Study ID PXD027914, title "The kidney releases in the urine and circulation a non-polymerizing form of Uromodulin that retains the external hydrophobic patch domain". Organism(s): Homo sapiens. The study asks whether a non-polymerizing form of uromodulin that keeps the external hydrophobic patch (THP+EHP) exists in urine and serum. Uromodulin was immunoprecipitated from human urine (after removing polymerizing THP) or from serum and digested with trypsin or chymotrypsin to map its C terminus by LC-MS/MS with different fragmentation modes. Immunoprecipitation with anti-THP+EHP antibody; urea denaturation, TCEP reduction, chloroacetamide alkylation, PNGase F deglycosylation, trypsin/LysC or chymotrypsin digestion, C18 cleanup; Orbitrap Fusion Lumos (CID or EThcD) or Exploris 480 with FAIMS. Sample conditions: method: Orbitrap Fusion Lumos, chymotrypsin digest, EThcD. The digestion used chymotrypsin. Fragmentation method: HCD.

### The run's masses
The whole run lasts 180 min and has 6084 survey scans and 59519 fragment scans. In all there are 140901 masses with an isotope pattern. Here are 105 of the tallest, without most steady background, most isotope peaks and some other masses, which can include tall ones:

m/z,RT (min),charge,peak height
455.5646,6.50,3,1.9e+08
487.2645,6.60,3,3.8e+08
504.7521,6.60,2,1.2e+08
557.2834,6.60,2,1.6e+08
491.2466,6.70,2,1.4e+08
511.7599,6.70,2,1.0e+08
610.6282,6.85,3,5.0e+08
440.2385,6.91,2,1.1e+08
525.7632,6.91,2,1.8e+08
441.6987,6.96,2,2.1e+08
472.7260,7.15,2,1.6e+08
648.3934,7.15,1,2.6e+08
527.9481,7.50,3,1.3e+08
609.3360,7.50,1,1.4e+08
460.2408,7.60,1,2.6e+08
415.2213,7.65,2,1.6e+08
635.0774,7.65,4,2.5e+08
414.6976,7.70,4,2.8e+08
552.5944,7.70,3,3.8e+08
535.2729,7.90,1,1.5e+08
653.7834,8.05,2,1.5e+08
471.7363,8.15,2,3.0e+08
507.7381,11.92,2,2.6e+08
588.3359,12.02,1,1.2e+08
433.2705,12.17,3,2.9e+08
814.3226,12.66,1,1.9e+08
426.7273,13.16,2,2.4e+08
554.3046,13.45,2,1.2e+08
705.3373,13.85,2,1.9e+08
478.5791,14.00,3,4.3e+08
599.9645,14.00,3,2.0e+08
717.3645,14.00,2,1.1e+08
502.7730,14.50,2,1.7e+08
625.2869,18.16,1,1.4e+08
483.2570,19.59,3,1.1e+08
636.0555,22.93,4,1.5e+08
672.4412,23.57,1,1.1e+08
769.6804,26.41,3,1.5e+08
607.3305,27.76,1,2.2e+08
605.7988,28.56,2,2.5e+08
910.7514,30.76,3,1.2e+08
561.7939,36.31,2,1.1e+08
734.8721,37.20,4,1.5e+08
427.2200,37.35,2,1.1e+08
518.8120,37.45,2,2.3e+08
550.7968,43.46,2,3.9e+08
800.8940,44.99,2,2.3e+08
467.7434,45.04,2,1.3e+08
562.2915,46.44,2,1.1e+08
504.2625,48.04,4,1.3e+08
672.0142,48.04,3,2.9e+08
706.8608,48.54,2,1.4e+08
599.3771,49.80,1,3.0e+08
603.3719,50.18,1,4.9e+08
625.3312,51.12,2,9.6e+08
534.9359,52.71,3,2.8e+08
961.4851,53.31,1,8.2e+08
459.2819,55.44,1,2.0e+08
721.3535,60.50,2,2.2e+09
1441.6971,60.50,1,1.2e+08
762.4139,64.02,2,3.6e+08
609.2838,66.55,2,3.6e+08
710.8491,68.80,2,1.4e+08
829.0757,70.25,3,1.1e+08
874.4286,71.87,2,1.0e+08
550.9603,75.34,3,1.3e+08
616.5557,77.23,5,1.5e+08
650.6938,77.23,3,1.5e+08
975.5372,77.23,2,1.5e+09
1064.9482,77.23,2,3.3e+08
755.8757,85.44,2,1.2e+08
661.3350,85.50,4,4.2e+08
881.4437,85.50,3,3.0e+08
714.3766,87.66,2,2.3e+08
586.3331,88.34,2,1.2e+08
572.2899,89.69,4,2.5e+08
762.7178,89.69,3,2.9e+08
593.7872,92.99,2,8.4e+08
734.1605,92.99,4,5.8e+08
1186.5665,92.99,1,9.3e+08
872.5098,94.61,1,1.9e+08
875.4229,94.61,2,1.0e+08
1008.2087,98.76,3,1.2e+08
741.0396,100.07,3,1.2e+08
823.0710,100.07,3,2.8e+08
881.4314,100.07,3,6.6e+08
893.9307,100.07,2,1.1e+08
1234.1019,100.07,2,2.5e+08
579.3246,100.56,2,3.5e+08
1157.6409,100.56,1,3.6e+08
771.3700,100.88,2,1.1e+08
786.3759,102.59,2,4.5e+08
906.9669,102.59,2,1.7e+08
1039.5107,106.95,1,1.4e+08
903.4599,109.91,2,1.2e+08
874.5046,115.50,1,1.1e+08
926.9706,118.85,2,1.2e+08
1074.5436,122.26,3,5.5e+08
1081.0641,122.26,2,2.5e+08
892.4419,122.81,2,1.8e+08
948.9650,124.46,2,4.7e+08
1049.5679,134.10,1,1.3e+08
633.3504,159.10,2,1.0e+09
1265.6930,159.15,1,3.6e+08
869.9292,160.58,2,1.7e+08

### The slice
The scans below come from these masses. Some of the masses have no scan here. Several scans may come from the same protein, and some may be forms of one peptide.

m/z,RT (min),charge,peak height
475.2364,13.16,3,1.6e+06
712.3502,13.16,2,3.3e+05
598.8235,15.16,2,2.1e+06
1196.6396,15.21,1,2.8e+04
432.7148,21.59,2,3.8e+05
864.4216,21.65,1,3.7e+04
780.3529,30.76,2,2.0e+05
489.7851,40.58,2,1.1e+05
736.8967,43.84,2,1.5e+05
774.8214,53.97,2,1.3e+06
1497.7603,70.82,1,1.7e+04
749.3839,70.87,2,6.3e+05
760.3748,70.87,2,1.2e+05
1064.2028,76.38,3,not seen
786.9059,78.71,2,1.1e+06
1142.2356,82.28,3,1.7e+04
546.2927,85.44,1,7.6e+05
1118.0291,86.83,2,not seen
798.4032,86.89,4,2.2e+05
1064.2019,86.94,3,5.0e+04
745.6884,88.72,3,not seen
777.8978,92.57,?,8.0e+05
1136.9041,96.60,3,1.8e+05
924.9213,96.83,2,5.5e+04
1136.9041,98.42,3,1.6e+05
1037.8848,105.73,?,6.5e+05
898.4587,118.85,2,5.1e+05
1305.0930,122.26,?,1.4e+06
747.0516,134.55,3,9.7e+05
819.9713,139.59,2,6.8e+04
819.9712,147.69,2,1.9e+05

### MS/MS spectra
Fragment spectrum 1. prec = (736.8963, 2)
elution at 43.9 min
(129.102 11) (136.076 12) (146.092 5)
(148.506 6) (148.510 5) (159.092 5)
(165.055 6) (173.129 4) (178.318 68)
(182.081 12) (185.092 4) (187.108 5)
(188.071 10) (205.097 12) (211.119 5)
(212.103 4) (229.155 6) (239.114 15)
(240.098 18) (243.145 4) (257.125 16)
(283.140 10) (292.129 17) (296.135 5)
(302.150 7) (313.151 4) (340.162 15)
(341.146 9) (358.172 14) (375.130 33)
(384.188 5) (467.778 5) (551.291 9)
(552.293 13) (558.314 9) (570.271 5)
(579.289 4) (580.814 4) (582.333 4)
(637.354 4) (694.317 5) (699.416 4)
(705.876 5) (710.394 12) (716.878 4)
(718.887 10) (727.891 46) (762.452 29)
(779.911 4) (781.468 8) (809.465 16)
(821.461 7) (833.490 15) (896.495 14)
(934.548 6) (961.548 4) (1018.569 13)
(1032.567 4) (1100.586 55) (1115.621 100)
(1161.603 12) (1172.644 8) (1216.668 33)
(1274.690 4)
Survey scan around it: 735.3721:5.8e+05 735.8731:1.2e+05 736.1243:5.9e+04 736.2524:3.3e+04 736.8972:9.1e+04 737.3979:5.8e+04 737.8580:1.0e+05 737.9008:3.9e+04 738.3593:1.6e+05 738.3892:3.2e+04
Suggested sequence: QQTPGQAPRTLIY
How sure: 99%
From: Immunoglobulin lambda variable 8-61 (IGLV8-61, A0A075B6I0)
Ion assignments:
immonium Y	136.076
y1	182.081
b2-H2O	239.114
b2-NH3	240.098
b2	257.125
internal-PGQ	283.140
b3-H2O	340.162
b3-NH3	341.146
b3	358.172
internal-QTPG	384.188
y10++	558.314
b11-H2O++	580.814
b12-H2O++	637.354
b7-NH3	694.317
p-H2O++	727.891
y6	762.452
y7	833.490
y8	961.548
y9	1018.569
y10	1115.621
b11-NH3	1161.603
y11	1216.668
b12-NH3	1274.690

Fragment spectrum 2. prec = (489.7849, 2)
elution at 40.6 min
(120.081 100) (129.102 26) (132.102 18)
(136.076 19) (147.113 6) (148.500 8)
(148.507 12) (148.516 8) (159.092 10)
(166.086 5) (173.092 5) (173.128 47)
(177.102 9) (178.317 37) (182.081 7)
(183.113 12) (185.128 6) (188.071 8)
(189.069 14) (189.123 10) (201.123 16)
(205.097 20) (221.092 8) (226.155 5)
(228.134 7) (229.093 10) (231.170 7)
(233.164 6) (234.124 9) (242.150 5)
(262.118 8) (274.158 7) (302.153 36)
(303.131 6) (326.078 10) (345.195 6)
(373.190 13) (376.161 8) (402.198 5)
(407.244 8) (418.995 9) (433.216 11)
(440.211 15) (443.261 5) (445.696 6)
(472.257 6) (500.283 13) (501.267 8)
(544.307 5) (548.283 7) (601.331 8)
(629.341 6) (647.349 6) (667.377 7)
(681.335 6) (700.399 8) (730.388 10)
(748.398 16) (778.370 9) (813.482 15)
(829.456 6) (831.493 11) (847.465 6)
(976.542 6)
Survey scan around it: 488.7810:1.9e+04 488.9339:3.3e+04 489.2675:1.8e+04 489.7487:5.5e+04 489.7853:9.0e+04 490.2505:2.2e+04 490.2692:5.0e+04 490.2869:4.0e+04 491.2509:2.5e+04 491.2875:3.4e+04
Suggested sequence: FGGGTKVTVL
How sure: 99%
Ion assignments:
immonium F	120.081
y1	132.102
a2	177.102
b2	205.097
y2	231.170
a3	234.124
b3	262.118
y9-H2O++	407.244
b6	548.283
b7-H2O	629.341
b7	647.349
b8-H2O	730.388
b8	748.398
y9-H2O	813.482
b9-H2O	829.456
y9	831.493
b9	847.465

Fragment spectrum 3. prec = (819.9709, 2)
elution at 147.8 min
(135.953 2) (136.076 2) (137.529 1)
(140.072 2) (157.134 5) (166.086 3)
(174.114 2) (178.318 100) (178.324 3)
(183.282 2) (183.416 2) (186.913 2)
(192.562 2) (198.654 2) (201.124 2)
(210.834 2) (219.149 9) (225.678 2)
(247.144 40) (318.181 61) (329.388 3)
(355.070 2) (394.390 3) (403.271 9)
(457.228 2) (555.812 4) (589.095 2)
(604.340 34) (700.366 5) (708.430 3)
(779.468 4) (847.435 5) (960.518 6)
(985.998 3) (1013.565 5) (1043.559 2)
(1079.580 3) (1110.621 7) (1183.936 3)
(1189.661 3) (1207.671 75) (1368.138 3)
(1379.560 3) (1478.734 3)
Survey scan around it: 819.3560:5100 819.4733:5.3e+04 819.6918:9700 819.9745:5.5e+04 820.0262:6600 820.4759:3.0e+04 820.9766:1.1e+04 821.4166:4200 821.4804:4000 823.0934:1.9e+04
Suggested sequence: VFAIPPSFASIFLTK as its M+1 isotope
How sure: 90%
From: Immunoglobulin heavy constant mu (IGHM, P01871) (or a close relative)
Ion assignments:
internal-SI	201.124
a2	219.149
b2	247.144
b3	318.181
y10++	555.812
y11++	604.340
y6	708.430
y7	779.468
y9	1013.565
y10	1110.621
y11-H2O	1189.661
y11	1207.671

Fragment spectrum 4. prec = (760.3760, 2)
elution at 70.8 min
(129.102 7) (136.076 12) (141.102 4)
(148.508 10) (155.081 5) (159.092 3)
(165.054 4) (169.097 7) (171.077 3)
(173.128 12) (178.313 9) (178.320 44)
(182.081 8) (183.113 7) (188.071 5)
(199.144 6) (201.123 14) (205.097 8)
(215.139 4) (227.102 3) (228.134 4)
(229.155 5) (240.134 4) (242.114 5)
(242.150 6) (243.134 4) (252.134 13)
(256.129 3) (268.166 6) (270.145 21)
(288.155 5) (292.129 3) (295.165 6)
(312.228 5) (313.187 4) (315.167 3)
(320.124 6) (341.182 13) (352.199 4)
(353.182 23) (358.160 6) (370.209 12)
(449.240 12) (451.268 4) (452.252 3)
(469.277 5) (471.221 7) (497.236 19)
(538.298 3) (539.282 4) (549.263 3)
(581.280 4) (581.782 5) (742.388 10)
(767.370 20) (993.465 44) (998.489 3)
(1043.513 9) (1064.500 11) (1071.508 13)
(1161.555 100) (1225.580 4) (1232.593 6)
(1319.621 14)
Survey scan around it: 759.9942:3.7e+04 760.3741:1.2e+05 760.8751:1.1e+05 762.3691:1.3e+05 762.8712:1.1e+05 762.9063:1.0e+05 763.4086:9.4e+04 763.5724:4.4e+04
Suggested sequence: VTSAPAPEPQAPGLY plus a sodium ion in place of a proton (+21.982 Da), site not determined
How sure: 90%
Ion assignments:
immonium Y	136.076
internal-AP-CO	141.102
internal-PG	155.081
internal-AP	169.097
a2	173.128
y1	182.081
b2-H2O	183.113
b2	201.123
internal-APA	240.134
internal-SAP	256.129
internal-PGL	268.166
b3-H2O	270.145
b3	288.155
y2	295.165
internal-APE(+21.98)	320.124
b4-H2O	341.182
y4	449.240
y9	993.465
a11	1043.513
y10	1064.500
b11	1071.508
y11	1161.555
b13	1225.580
y12	1232.593
y13	1319.621

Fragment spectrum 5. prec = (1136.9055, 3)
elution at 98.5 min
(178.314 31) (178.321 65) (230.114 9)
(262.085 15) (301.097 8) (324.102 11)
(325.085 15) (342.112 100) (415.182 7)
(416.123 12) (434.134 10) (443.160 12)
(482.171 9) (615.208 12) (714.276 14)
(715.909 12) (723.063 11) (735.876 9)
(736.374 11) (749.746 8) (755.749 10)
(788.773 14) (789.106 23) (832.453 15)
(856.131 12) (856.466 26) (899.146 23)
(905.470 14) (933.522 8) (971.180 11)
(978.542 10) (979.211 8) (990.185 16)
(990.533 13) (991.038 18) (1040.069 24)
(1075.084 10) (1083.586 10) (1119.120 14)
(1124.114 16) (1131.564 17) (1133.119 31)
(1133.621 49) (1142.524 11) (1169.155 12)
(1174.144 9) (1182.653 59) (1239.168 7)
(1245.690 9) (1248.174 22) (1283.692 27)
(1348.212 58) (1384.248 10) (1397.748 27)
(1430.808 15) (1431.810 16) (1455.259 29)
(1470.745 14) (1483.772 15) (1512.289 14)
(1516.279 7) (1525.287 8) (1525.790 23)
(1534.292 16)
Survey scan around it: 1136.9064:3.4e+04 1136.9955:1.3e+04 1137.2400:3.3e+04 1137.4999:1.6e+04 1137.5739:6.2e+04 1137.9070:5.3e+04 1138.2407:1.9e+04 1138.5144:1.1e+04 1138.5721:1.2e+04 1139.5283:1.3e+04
Suggested sequence: AFTQKTIDRLAGKPTHVN(+0.98)VSVVMAEVDGTC(+57.02)Y
How sure: 65%
From: Isoform 1 of Immunoglobulin heavy constant alpha 1 (IGHA1, P01876-1), if the peptide is right
Ion assignments:
internal-TQ	230.114
internal-TC(+57.02)	262.085
y2-H2O	324.102
y2	342.112
internal-AEVD	415.182
internal-DGTC(+57.02)	434.134
y3	443.160
y4-H2O	482.171
y5	615.208
y6	714.276
b13++	715.909
b8	905.470
b18++	990.533
b18++ iso1	991.038
b19++	1040.069
b20++	1083.586
b21-H2O++	1124.114
b21++	1133.119
b21++ iso1	1133.621
b22-NH3++	1174.144
b22++	1182.653
b23-H2O++	1239.168
b11	1245.690
b23++	1248.174
b24++	1283.692
b25++	1348.212
b26++	1397.748
b13	1430.808
b13 iso1	1431.810
b27++	1455.259
b28++	1483.772
b29-H2O++	1525.287
b29-NH3++	1525.790
b29++	1534.292

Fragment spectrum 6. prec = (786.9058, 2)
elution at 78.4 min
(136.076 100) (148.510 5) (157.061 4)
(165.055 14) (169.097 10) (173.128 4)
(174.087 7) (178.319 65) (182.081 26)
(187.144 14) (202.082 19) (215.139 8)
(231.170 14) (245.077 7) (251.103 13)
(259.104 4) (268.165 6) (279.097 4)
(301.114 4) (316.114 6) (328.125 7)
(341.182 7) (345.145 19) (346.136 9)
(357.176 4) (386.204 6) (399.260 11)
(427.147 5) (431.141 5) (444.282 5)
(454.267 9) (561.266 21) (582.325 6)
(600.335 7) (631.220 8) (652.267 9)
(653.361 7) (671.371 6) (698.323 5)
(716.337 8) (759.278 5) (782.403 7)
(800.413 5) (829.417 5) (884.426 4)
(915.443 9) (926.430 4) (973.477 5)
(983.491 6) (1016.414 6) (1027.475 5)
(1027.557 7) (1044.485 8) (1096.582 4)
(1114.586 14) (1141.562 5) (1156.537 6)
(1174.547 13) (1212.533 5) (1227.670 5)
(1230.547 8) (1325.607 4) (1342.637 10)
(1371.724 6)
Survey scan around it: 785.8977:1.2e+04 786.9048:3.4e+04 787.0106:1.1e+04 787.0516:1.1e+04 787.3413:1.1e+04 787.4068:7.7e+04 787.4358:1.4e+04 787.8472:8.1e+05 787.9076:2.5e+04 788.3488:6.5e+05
Suggested sequence: NSGSLSSGVHTFPAVL
How sure: 99%
Ion assignments:
a2	174.087
b2	202.082
y2	231.170
b3	259.104
internal-PAV	268.165
b4-H2O	328.125
b4	346.136
y4	399.260
b10	926.430
b11	1027.475
y10	1027.557
y11-H2O	1096.582
y11	1114.586
b12-H2O	1156.537
b12	1174.547
y12	1227.670
b14-NH3	1325.607
b14	1342.637
y14	1371.724

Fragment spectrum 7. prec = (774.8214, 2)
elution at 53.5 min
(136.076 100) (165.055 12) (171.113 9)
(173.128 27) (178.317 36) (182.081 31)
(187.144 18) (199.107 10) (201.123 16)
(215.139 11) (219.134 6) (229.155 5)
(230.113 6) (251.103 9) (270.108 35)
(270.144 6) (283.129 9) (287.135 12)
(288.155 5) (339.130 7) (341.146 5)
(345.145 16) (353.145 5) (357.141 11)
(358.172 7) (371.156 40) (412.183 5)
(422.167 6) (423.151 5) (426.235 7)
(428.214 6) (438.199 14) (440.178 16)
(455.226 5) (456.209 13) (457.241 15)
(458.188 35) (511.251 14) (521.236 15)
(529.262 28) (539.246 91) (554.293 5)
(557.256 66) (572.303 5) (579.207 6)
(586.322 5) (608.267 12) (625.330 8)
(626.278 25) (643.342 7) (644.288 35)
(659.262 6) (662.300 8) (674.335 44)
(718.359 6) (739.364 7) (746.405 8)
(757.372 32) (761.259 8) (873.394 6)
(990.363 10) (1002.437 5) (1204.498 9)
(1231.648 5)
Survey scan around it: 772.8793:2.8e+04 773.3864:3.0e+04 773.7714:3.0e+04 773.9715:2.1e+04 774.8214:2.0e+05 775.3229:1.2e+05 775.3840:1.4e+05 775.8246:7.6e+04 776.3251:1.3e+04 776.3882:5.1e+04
Suggested sequence: TITGAQADDESDYY
How sure: 99%
From: Immunoglobulin lambda variable 8-61 (IGLV8-61, A0A075B6I0)
Ion assignments:
immonium Y	136.076
y1	182.081
a2	187.144
b2	215.139
internal-TGA	230.113
y2	345.145
internal-TGAQ	358.172
b5-H2O	426.235
b6-H2O	554.293
b6	572.303
b7-H2O	625.330
b7	643.342
b9	873.394
b10	1002.437
b12	1204.498

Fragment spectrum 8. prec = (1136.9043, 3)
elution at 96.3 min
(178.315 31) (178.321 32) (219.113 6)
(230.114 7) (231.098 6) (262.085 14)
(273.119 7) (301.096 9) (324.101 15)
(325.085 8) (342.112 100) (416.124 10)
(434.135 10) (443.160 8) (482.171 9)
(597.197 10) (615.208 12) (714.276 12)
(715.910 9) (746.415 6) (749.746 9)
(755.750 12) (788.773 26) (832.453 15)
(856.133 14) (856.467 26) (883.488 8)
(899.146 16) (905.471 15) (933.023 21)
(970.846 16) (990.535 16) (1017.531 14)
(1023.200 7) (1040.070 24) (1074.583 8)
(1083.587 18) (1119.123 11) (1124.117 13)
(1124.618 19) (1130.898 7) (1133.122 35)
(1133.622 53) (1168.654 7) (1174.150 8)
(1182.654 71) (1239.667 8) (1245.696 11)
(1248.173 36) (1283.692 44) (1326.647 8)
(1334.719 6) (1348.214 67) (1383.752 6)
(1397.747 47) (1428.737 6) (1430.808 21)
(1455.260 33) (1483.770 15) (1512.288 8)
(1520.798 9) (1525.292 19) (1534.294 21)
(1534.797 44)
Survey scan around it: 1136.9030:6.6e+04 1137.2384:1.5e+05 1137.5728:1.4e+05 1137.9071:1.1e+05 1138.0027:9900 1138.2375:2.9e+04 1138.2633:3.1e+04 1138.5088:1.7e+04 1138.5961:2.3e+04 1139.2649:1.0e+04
Suggested sequence: AFTQKTIDRLAGKPTHVN(+0.98)VSVVMAEVDGTC(+57.02)Y
How sure: 99%
From: Isoform 1 of Immunoglobulin heavy constant alpha 1 (IGHA1, P01876-1)
Ion assignments:
b2	219.113
internal-TQ	230.114
internal-TC(+57.02)	262.085
y2-H2O	324.101
y2	342.112
internal-DGTC(+57.02)	434.135
y3	443.160
y4-H2O	482.171
y5-H2O	597.197
y5	615.208
y6	714.276
b13++	715.910
b16++	883.488
b8	905.471
b17++	933.023
b18++	990.535
b19++	1040.070
b20-H2O++	1074.583
b20++	1083.587
b21-H2O++	1124.117
b21-H2O++ iso1	1124.618
p-H2O+++	1130.898
b21++	1133.122
b21++ iso1	1133.622
b22-NH3++	1174.150
b22++	1182.654
b23-NH3++	1239.667
b11	1245.696
b23++	1248.173
b24++	1283.692
b25++	1348.214
b26++	1397.747
b13	1430.808
b27++	1455.260
b28++	1483.770
b29-H2O++	1525.292
b29++	1534.294
b29++ iso1	1534.797

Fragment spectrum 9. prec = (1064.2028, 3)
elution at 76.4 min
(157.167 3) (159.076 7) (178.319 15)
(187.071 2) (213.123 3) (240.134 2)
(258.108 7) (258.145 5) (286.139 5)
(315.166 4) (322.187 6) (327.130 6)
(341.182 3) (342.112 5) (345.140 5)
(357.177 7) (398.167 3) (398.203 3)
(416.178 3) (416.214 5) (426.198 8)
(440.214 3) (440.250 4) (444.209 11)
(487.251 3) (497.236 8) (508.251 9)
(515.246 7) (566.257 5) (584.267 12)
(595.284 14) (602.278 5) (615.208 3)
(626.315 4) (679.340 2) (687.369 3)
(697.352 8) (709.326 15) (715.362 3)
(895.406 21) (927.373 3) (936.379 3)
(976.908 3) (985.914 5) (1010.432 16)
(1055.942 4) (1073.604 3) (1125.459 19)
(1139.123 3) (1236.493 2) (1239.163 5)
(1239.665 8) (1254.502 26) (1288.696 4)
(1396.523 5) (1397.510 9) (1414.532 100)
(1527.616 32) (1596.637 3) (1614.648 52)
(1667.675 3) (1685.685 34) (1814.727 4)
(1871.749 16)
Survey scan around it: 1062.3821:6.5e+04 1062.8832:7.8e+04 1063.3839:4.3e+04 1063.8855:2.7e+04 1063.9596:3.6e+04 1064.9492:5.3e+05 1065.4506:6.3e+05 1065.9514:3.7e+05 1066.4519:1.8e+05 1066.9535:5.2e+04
Suggested sequence: TQKTIDRLAGKPTHVN(+0.98)VSVVMAEVDGTC(+57.02)Y
How sure: 45%
From: Isoform 1 of Immunoglobulin heavy constant alpha 1 (IGHA1, P01876-1), if the peptide is right
Ion assignments:
b3-NH3	341.182
y2	342.112
y5	615.208
b6	687.369
b20++	1073.604
b21++	1139.123
b23++	1239.163
b23++ iso1	1239.665
b24++	1288.696

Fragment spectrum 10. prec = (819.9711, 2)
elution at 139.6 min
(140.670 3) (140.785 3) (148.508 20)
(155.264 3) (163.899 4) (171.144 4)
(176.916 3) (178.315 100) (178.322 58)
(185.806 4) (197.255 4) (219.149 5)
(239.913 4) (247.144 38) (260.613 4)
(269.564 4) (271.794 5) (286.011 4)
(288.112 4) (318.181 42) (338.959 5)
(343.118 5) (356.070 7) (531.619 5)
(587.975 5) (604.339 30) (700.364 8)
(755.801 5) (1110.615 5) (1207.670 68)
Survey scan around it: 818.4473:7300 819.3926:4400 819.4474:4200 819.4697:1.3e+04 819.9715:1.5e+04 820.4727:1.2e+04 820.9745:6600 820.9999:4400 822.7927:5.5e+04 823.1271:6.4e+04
Suggested sequence: VFAIPPSFASIFLTK as its M+1 isotope
How sure: 90%
From: Immunoglobulin heavy constant mu (IGHM, P01871) (or a close relative)
Ion assignments:
a2	219.149
b2	247.144
b3	318.181
y11++	604.339
y10	1110.615
y11	1207.670

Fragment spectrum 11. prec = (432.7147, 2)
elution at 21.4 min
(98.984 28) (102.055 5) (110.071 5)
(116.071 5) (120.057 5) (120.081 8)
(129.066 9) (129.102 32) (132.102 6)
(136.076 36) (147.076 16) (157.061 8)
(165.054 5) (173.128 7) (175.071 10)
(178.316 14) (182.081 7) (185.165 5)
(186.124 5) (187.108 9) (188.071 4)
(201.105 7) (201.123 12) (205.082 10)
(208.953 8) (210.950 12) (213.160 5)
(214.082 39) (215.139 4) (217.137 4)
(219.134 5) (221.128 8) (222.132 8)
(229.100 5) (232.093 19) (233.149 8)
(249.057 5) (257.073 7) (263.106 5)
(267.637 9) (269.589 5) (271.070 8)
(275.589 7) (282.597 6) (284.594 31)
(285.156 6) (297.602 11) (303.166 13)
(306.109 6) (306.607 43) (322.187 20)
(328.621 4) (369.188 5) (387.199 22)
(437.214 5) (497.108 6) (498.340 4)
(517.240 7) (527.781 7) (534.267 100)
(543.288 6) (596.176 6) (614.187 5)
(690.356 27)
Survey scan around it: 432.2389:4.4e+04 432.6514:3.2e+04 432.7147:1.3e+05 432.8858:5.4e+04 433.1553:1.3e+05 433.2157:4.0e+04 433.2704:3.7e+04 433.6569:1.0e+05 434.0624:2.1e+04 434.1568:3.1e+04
Suggested sequence: SSGVPDRF
How sure: 99%
From: Immunoglobulin lambda variable 8-61 (IGLV8-61, A0A075B6I0)
Ion assignments:
immonium F	120.081
a2	147.076
b2-H2O	157.061
b2	175.071
b3-H2O	214.082
b3	232.093
y4++	267.637
y2	322.187
internal-PDR	369.188
y3	437.214
y4-NH3	517.240
y4	534.267
y6	690.356

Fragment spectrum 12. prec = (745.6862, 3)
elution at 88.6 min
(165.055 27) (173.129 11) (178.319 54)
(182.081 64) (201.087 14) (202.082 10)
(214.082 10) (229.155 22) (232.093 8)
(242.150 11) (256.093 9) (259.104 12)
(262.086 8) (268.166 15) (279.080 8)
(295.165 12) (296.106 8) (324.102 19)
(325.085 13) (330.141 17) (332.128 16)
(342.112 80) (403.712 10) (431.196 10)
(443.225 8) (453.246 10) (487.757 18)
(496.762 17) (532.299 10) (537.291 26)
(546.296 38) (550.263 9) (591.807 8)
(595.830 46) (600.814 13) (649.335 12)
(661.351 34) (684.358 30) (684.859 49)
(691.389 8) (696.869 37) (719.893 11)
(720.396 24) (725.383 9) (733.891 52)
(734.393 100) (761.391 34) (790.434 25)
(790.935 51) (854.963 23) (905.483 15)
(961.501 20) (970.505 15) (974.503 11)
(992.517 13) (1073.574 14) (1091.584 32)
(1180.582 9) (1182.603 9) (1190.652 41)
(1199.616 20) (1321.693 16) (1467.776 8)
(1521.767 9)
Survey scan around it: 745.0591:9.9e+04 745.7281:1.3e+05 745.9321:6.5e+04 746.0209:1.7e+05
Compared with scan 8, the neutral mass is about 1173.65 Da lighter. Recurring here: that scan's y2. Shifted by that mass, divided by the ion's charge: scan 8's b18++ to 403.712 (b8++ here), b19++ to 453.246 (b9++ here), b20++ to 496.762 (b10++ here), b21++ to 546.296 (b11++ here), b22++ to 595.830 (b12++ here).
Suggested sequence: AGKPTHVN(+0.98)VSVVMAEVDGTC(+57.02)Y
How sure: 98%
From: Isoform 1 of Immunoglobulin heavy constant alpha 1 (IGHA1, P01876-1)
Ion assignments:
y1	182.081
internal-AE	201.087
internal-TC(+57.02)	262.086
y2-H2O	324.102
internal-MAE	332.128
y2	342.112
b8++	403.712
internal-VMAE	431.196
b9++	453.246
b10-H2O++	487.757
b10++	496.762
b11-H2O++	537.291
b11++	546.296
internal-PTHVN(+0.98)	550.263
b12++	595.830
internal-PTHVN(+0.98)V	649.335
b13++	661.351
b7	691.389
b14++	696.869
b15++	761.391
b9	905.483
b10-H2O	974.503
b10	992.517
b11-H2O	1073.574
b11	1091.584
b12	1190.652
b13	1321.693
b15	1521.767

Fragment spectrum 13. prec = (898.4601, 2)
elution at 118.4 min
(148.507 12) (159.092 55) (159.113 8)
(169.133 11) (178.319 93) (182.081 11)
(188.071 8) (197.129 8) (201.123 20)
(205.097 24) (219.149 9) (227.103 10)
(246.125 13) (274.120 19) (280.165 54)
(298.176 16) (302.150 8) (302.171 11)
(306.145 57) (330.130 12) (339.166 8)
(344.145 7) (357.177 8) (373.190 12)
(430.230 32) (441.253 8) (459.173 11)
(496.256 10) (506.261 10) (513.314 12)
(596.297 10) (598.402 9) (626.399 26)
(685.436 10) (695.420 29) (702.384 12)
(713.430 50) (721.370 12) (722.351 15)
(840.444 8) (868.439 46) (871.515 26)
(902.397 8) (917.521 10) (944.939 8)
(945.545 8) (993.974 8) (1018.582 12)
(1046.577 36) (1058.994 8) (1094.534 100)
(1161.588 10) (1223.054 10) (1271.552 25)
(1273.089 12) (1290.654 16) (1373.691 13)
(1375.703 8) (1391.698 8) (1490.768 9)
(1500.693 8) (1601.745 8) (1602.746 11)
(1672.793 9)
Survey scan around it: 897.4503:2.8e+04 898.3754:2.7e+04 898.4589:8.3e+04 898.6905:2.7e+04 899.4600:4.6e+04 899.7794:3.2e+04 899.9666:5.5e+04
Suggested sequence: C(+57.02)LVKGYFPEPVTVTW
How sure: 99%
Ion assignments:
immonium W	159.092
y1	205.097
a2	246.125
b2	274.120
internal-PVT-H2O	280.165
internal-PVT	298.176
internal-TVT	302.171
y2	306.145
b3	373.190
internal-KGYF	496.256
y4	506.261
b10++	596.297
y6	702.384
b6	721.370
a7	840.444
b7	868.439
b9	1094.534
b11	1290.654
b12-H2O	1373.691
b12	1391.698
b13	1490.768

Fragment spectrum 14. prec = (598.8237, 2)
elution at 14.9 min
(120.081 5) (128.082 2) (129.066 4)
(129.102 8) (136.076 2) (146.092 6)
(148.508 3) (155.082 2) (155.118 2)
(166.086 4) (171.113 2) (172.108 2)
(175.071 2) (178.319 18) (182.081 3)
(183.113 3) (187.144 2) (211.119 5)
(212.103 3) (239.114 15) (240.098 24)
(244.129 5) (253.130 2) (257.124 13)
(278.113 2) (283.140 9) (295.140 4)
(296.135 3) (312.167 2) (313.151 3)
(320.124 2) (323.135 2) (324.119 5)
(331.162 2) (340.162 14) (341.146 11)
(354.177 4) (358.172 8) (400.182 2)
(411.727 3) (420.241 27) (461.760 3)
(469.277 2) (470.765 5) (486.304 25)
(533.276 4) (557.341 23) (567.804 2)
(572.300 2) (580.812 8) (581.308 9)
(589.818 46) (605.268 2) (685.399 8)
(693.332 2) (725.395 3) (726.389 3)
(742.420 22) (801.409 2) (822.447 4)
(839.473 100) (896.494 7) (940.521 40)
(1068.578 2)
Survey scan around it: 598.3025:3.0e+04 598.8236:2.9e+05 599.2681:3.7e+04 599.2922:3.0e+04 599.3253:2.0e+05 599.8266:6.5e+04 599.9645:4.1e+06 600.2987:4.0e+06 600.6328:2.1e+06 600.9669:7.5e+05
Compared with scan 1, this peptide measures about 276.15 Da lighter. Shared peaks include that scan's b2 and b3. Moved by the same mass: that scan's y6 to 486.304 (y4 here), y7 to 557.341 (y5 here), y8 to 685.399 (y6 here), y9 to 742.420 (y7 here), y10 to 839.473 (y8 here).
Suggested sequence: QQTPGQAPRTL
How sure: 99%
From: Immunoglobulin lambda variable 8-61 (IGLV8-61, A0A075B6I0)
Ion assignments:
internal-PG	155.082
b2-H2O	239.114
b2-NH3	240.098
b2	257.124
internal-PGQ	283.140
b3-H2O	340.162
b3-NH3	341.146
internal-PGQA	354.177
b3	358.172
y8-NH3++	411.727
y8++	420.241
y9-H2O++	461.760
y4-NH3	469.277
y9++	470.765
y4	486.304
b10++	533.276
y5	557.341
p-H2O++	589.818
y6	685.399
b7-H2O	693.332
y7-NH3	725.395
y7	742.420
y8-NH3	822.447
y8	839.473
y9	940.521
y10	1068.578

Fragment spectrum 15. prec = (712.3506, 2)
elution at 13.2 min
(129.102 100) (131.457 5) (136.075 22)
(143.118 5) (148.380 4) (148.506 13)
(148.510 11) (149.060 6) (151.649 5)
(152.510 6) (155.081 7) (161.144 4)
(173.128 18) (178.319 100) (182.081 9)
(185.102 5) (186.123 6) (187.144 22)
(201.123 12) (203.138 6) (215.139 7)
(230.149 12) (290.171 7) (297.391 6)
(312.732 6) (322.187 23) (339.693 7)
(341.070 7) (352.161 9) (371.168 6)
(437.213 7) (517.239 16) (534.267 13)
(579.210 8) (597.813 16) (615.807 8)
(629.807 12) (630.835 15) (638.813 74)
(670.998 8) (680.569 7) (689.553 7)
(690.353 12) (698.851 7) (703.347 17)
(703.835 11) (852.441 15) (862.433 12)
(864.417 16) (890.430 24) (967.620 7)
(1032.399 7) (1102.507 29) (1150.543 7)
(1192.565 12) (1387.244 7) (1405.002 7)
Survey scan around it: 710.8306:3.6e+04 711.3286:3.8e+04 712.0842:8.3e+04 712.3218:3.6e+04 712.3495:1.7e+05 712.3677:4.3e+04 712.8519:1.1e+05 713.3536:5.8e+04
Compared with scan 11, the neutral mass is about 559.27 Da heavier. Shared peaks include that scan's y2, y3, y4 and y6.
Suggested sequence: STNTRSSGVPDRF
How sure: 99%
From: Immunoglobulin lambda variable 8-61 (IGLV8-61, A0A075B6I0)
Ion assignments:
y2	322.187
y3	437.213
y4-NH3	517.239
y4	534.267
b12++	629.807
y6	690.353
p-H2O++	703.347
p-NH3++	703.835
a9	862.433
y8	864.417
b9	890.430
b11	1102.507

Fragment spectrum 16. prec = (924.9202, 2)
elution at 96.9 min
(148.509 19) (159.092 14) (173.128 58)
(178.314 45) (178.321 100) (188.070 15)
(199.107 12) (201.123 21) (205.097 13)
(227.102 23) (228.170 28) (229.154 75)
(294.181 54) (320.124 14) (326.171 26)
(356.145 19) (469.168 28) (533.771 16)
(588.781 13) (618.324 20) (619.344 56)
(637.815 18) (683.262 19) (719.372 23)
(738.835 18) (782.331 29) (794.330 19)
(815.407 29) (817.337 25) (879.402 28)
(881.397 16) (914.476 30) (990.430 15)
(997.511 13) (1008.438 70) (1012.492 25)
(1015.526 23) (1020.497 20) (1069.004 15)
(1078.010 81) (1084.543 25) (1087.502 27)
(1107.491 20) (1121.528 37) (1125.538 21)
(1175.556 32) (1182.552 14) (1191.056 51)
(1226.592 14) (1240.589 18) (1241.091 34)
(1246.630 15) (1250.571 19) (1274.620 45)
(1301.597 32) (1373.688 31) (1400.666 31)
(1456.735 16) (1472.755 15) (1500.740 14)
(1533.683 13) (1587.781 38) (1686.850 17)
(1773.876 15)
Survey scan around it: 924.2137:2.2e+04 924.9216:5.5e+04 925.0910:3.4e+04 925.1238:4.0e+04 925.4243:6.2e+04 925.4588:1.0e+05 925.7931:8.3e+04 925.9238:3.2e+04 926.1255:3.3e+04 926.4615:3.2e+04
Suggested sequence: SLDGPEEIEC(+57.02)TKLGN(+0.98)W
How sure: 99%
From: Beta-2-glycoprotein 1 (APOH, P02749)
Ion assignments:
immonium W	159.092
a2	173.128
b2	201.123
y1	205.097
y2	320.124
internal-PEE	356.145
y5	618.324
y6	719.372
y12++	738.835
y7	879.402
y15++	881.397
y8-H2O	990.430
y8	1008.438
y9	1121.528
y10	1250.571
y13	1533.683

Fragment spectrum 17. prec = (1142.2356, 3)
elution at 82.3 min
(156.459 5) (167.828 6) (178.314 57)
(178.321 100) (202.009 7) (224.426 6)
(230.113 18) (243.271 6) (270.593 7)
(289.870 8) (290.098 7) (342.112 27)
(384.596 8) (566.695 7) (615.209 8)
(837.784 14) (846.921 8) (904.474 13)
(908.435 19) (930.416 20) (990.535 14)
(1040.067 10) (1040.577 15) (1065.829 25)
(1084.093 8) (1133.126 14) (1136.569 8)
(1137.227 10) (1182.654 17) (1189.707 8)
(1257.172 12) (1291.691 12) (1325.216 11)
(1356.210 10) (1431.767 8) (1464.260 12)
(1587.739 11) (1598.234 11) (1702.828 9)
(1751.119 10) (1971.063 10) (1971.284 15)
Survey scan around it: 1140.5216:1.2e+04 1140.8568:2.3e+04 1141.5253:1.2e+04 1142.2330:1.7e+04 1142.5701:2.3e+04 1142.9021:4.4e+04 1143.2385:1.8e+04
Suggested sequence: AFTQKTIDRLAGKPTHVN(+0.98)VSVVM(+15.99)AEVDGTC(+57.02)Y
How sure: 45%
Close rivals: AFTQ(+0.98)KTIDRLAGKPTHVNVSVVM(+15.99)AEVDGTC(+57.02)Y (35%)
From: Isoform 1 of Immunoglobulin heavy constant alpha 1 (IGHA1, P01876-1), if the peptide is right
Ion assignments (best match):
y2	342.112
y5	615.209
b18++	990.535
b19++	1040.067
b19++ iso1	1040.577
b21++	1133.126
b22++	1182.654
b24++	1291.691
b25++	1356.210

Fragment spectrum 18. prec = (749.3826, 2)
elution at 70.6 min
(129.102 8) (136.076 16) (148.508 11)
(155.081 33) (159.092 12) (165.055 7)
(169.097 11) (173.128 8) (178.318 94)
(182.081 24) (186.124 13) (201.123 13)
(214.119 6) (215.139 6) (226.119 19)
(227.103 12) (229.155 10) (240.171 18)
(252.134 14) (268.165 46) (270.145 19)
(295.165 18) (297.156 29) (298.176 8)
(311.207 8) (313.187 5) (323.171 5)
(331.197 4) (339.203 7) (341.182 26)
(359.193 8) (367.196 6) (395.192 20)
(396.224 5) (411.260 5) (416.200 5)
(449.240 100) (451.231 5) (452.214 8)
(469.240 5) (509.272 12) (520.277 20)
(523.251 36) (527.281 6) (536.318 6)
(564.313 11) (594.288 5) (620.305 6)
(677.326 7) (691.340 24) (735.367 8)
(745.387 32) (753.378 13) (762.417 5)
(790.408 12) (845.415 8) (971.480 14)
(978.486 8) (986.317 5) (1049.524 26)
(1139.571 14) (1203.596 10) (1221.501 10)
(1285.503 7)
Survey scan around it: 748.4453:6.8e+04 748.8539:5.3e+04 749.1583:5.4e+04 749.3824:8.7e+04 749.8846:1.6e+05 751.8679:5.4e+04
Against scan 4, the neutral mass is about 21.99 Da lighter. The peaks in common include that scan's b2, y1, y2 and y4. Shifted by that mass: scan 4's b11 to 1049.524, b13 to 1203.596, y9 to 971.480, y11 to 1139.571.
Suggested sequence: VTSAPAPEPQAPGLY
How sure: 99%
Ion assignments:
immonium Y	136.076
internal-PG	155.081
internal-AP	169.097
a2	173.128
y1	182.081
b2	201.123
internal-PQ	226.119
internal-PE	227.103
internal-PGL	268.165
b3-H2O	270.145
y2	295.165
internal-PQA	297.156
a4	331.197
internal-APGL	339.203
b4-H2O	341.182
b4	359.193
internal-PAPE	395.192
y4	449.240
internal-PQAPG	451.231
internal-PEPQ	452.214
b6-H2O	509.272
y5	520.277
internal-PEPQA	523.251
b6	527.281
internal-PQAPGL	564.313
internal-PAPEPQ	620.305
b8-H2O	735.367
y7	745.387
b8	753.378
y9	971.480
b10	978.486
b11	1049.524
y11	1139.571
b13	1203.596

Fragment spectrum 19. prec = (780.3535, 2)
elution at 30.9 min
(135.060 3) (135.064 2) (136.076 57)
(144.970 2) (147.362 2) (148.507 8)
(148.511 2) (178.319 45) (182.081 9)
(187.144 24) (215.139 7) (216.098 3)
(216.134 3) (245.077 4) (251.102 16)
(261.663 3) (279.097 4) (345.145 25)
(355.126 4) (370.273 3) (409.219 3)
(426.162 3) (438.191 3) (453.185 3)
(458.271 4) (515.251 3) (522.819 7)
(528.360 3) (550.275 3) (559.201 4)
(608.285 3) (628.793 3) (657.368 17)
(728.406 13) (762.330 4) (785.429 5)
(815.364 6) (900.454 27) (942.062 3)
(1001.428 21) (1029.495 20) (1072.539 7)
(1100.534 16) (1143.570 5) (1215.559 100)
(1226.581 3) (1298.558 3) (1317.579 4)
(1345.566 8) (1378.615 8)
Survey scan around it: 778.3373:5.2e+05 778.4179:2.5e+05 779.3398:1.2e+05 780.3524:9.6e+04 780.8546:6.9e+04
Suggested sequence: TISRAQAGDEADYY
How sure: 99%
From: Immunoglobulin lambda variable 3-9 (IGLV3-9, A0A075B6K5)
Ion assignments:
immonium Y	136.076
y1	182.081
a2	187.144
b2	215.139
internal-DE	245.077
internal-DY-CO	251.102
internal-DY	279.097
y2	345.145
b4	458.271
b10++	515.251
b12++	608.285
b6	657.368
b7	728.406
b8	785.429
b9	900.454
b10	1029.495
a11	1072.539
b11	1100.534
b12	1215.559
y12	1345.566
b13	1378.615

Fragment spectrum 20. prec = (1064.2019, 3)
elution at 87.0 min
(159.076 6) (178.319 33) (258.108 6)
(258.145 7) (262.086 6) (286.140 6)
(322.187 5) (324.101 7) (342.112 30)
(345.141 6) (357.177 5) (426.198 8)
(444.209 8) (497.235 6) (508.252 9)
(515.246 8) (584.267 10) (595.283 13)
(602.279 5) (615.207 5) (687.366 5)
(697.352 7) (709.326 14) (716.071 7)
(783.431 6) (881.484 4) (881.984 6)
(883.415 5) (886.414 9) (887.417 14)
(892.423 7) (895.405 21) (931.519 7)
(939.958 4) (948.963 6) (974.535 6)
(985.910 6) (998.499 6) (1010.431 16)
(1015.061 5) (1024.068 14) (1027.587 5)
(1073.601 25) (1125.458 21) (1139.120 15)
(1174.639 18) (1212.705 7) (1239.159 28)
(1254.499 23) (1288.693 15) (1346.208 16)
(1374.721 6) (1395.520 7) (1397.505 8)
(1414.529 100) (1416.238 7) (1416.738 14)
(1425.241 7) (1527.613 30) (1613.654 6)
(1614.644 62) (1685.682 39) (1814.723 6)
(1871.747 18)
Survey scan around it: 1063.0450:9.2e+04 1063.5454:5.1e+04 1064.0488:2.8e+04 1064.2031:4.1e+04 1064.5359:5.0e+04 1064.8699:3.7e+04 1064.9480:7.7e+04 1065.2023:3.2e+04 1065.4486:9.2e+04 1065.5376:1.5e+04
Relative to scan 8, the neutral mass is about 218.11 Da lighter. The peaks in common include scan 8's y2 and y5. Shifted by that mass, divided by the ion's charge: scan 8's b8 to 687.366 (b6 here), b11 to 1027.587 (b9 here), b13 to 1212.705 (b11 here), b18++ to 881.484 (b16++ here), b20++ to 974.535 (b18++ here).
Suggested sequence: TQKTIDRLAGKPTHVN(+0.98)VSVVMAEVDGTC(+57.02)Y
How sure: 90%
From: Isoform 1 of Immunoglobulin heavy constant alpha 1 (IGHA1, P01876-1)
Ion assignments:
y2-H2O	324.101
y2	342.112
y5	615.207
b6	687.366
b16++	881.484
b16++ iso1	881.984
b18++	974.535
b19-H2O++	1015.061
b19++	1024.068
b9	1027.587
b20++	1073.601
b21++	1139.120
b22++	1174.639
b11	1212.705
b23++	1239.159
b24++	1288.693
b25++	1346.208
b26++	1374.721
b27-H2O++	1416.238
b27-NH3++	1416.738
b27++	1425.241

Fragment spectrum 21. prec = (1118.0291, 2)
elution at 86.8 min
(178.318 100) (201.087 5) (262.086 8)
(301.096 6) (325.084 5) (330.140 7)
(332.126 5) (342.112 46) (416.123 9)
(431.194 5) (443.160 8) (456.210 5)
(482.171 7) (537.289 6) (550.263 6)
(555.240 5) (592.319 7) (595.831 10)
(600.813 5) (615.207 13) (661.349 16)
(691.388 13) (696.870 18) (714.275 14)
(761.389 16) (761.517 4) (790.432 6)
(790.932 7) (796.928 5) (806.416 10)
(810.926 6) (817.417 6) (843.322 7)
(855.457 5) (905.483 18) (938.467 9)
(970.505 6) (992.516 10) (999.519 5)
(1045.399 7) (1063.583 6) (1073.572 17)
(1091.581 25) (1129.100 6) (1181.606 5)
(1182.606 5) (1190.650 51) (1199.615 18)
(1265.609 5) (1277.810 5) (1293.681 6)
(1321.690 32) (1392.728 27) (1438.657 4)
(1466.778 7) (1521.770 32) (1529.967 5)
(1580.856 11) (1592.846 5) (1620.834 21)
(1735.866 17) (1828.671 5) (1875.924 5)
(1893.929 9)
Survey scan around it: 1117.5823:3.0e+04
The same neutral mass as scan 12, in a different charge state, but 2 min earlier. The peaks in common include that scan's b12, b12++, b13, b13++, b14++, b15, b15++ and y2.
Suggested sequence: AGKPTHVN(+0.98)VSVVMAEVDGTC(+57.02)Y
How sure: 99%
From: Isoform 1 of Immunoglobulin heavy constant alpha 1 (IGHA1, P01876-1)
Ion assignments:
internal-AE	201.087
internal-TC(+57.02)	262.086
internal-MAE	332.126
y2	342.112
internal-VMAE	431.194
y3	443.160
y4-H2O	482.171
b11-H2O++	537.289
internal-PTHVN(+0.98)	550.263
b6	592.319
b12++	595.831
y5	615.207
b13++	661.349
b7	691.388
b14++	696.870
y6	714.275
b15++	761.389
b8	806.416
b16++	810.926
y7	843.322
b9	905.483
b19-H2O++	938.467
b10	992.516
y9	1045.399
a11	1063.583
b11-H2O	1073.572
b11	1091.581
b12	1190.650
b13	1321.690
b14	1392.728
b15	1521.770
a16	1592.846
b16	1620.834
b17	1735.866
b19-H2O	1875.924
b19	1893.929

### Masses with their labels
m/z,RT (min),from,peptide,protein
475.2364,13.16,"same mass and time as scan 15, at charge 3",STNTRSSGVPDRF,IGLV8-61
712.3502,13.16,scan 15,STNTRSSGVPDRF,IGLV8-61
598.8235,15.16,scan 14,QQTPGQAPRTL,IGLV8-61
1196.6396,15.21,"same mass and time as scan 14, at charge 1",QQTPGQAPRTL,IGLV8-61
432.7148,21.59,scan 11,SSGVPDRF,IGLV8-61
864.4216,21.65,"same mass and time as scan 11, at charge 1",SSGVPDRF,IGLV8-61
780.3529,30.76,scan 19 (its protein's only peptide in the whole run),TISRAQAGDEADYY,IGLV3-9 (rests on one peptide)
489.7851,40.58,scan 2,FGGGTKVTVL,-
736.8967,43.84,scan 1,QQTPGQAPRTLIY,IGLV8-61
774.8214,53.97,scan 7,TITGAQADDESDYY,IGLV8-61
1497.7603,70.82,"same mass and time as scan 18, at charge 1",VTSAPAPEPQAPGLY,-
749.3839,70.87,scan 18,VTSAPAPEPQAPGLY,-
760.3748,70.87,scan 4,VTSAPAPEPQAPGLY with a sodium ion in place of a proton (+21.982 Da) (unlocalised),-
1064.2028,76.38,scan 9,TQKTIDRLAGKPTHVN(+0.98)VSVVMAEVDGTC(+57.02)Y (only a guess),"IGHA1, if the peptide is right"
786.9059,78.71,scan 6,NSGSLSSGVHTFPAVL,-
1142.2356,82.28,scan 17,AFTQKTIDRLAGKPTHVN(+0.98)VSVVM(+15.99)AEVDGTC(+57.02)Y (only a guess),"IGHA1, if the peptide is right"
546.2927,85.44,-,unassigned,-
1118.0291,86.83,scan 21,AGKPTHVN(+0.98)VSVVMAEVDGTC(+57.02)Y,IGHA1
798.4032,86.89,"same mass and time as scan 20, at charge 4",TQKTIDRLAGKPTHVN(+0.98)VSVVMAEVDGTC(+57.02)Y,IGHA1
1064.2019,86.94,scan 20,TQKTIDRLAGKPTHVN(+0.98)VSVVMAEVDGTC(+57.02)Y,IGHA1
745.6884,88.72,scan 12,AGKPTHVN(+0.98)VSVVMAEVDGTC(+57.02)Y,IGHA1
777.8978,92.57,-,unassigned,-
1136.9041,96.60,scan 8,AFTQKTIDRLAGKPTHVN(+0.98)VSVVMAEVDGTC(+57.02)Y,IGHA1
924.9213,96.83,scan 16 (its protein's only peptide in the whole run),SLDGPEEIEC(+57.02)TKLGN(+0.98)W,APOH (rests on one peptide)
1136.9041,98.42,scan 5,AFTQKTIDRLAGKPTHVN(+0.98)VSVVMAEVDGTC(+57.02)Y (uncertain),"IGHA1, if the peptide is right"
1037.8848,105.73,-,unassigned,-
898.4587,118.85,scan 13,C(+57.02)LVKGYFPEPVTVTW,-
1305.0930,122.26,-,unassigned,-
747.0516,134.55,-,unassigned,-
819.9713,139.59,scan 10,VFAIPPSFASIFLTK as its M+1 isotope,IGHM (or a close relative)
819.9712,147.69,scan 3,VFAIPPSFASIFLTK as its M+1 isotope,IGHM (or a close relative)

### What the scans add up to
- Scans 1, 7, 11, 14 and 15: 5 peptides of Immunoglobulin lambda variable 8-61 (IGLV8-61, A0A075B6I0). These scans cover residues 63-88 and 100-113 of its 122 residues.
- Scans 8, 12, 20 and 21: 3 peptides of Isoform 1 of Immunoglobulin heavy constant alpha 1 (IGHA1, P01876-1). These scans cover residues 323-353 of its 353 residues. Scans 5, 9 and 17 may belong here too.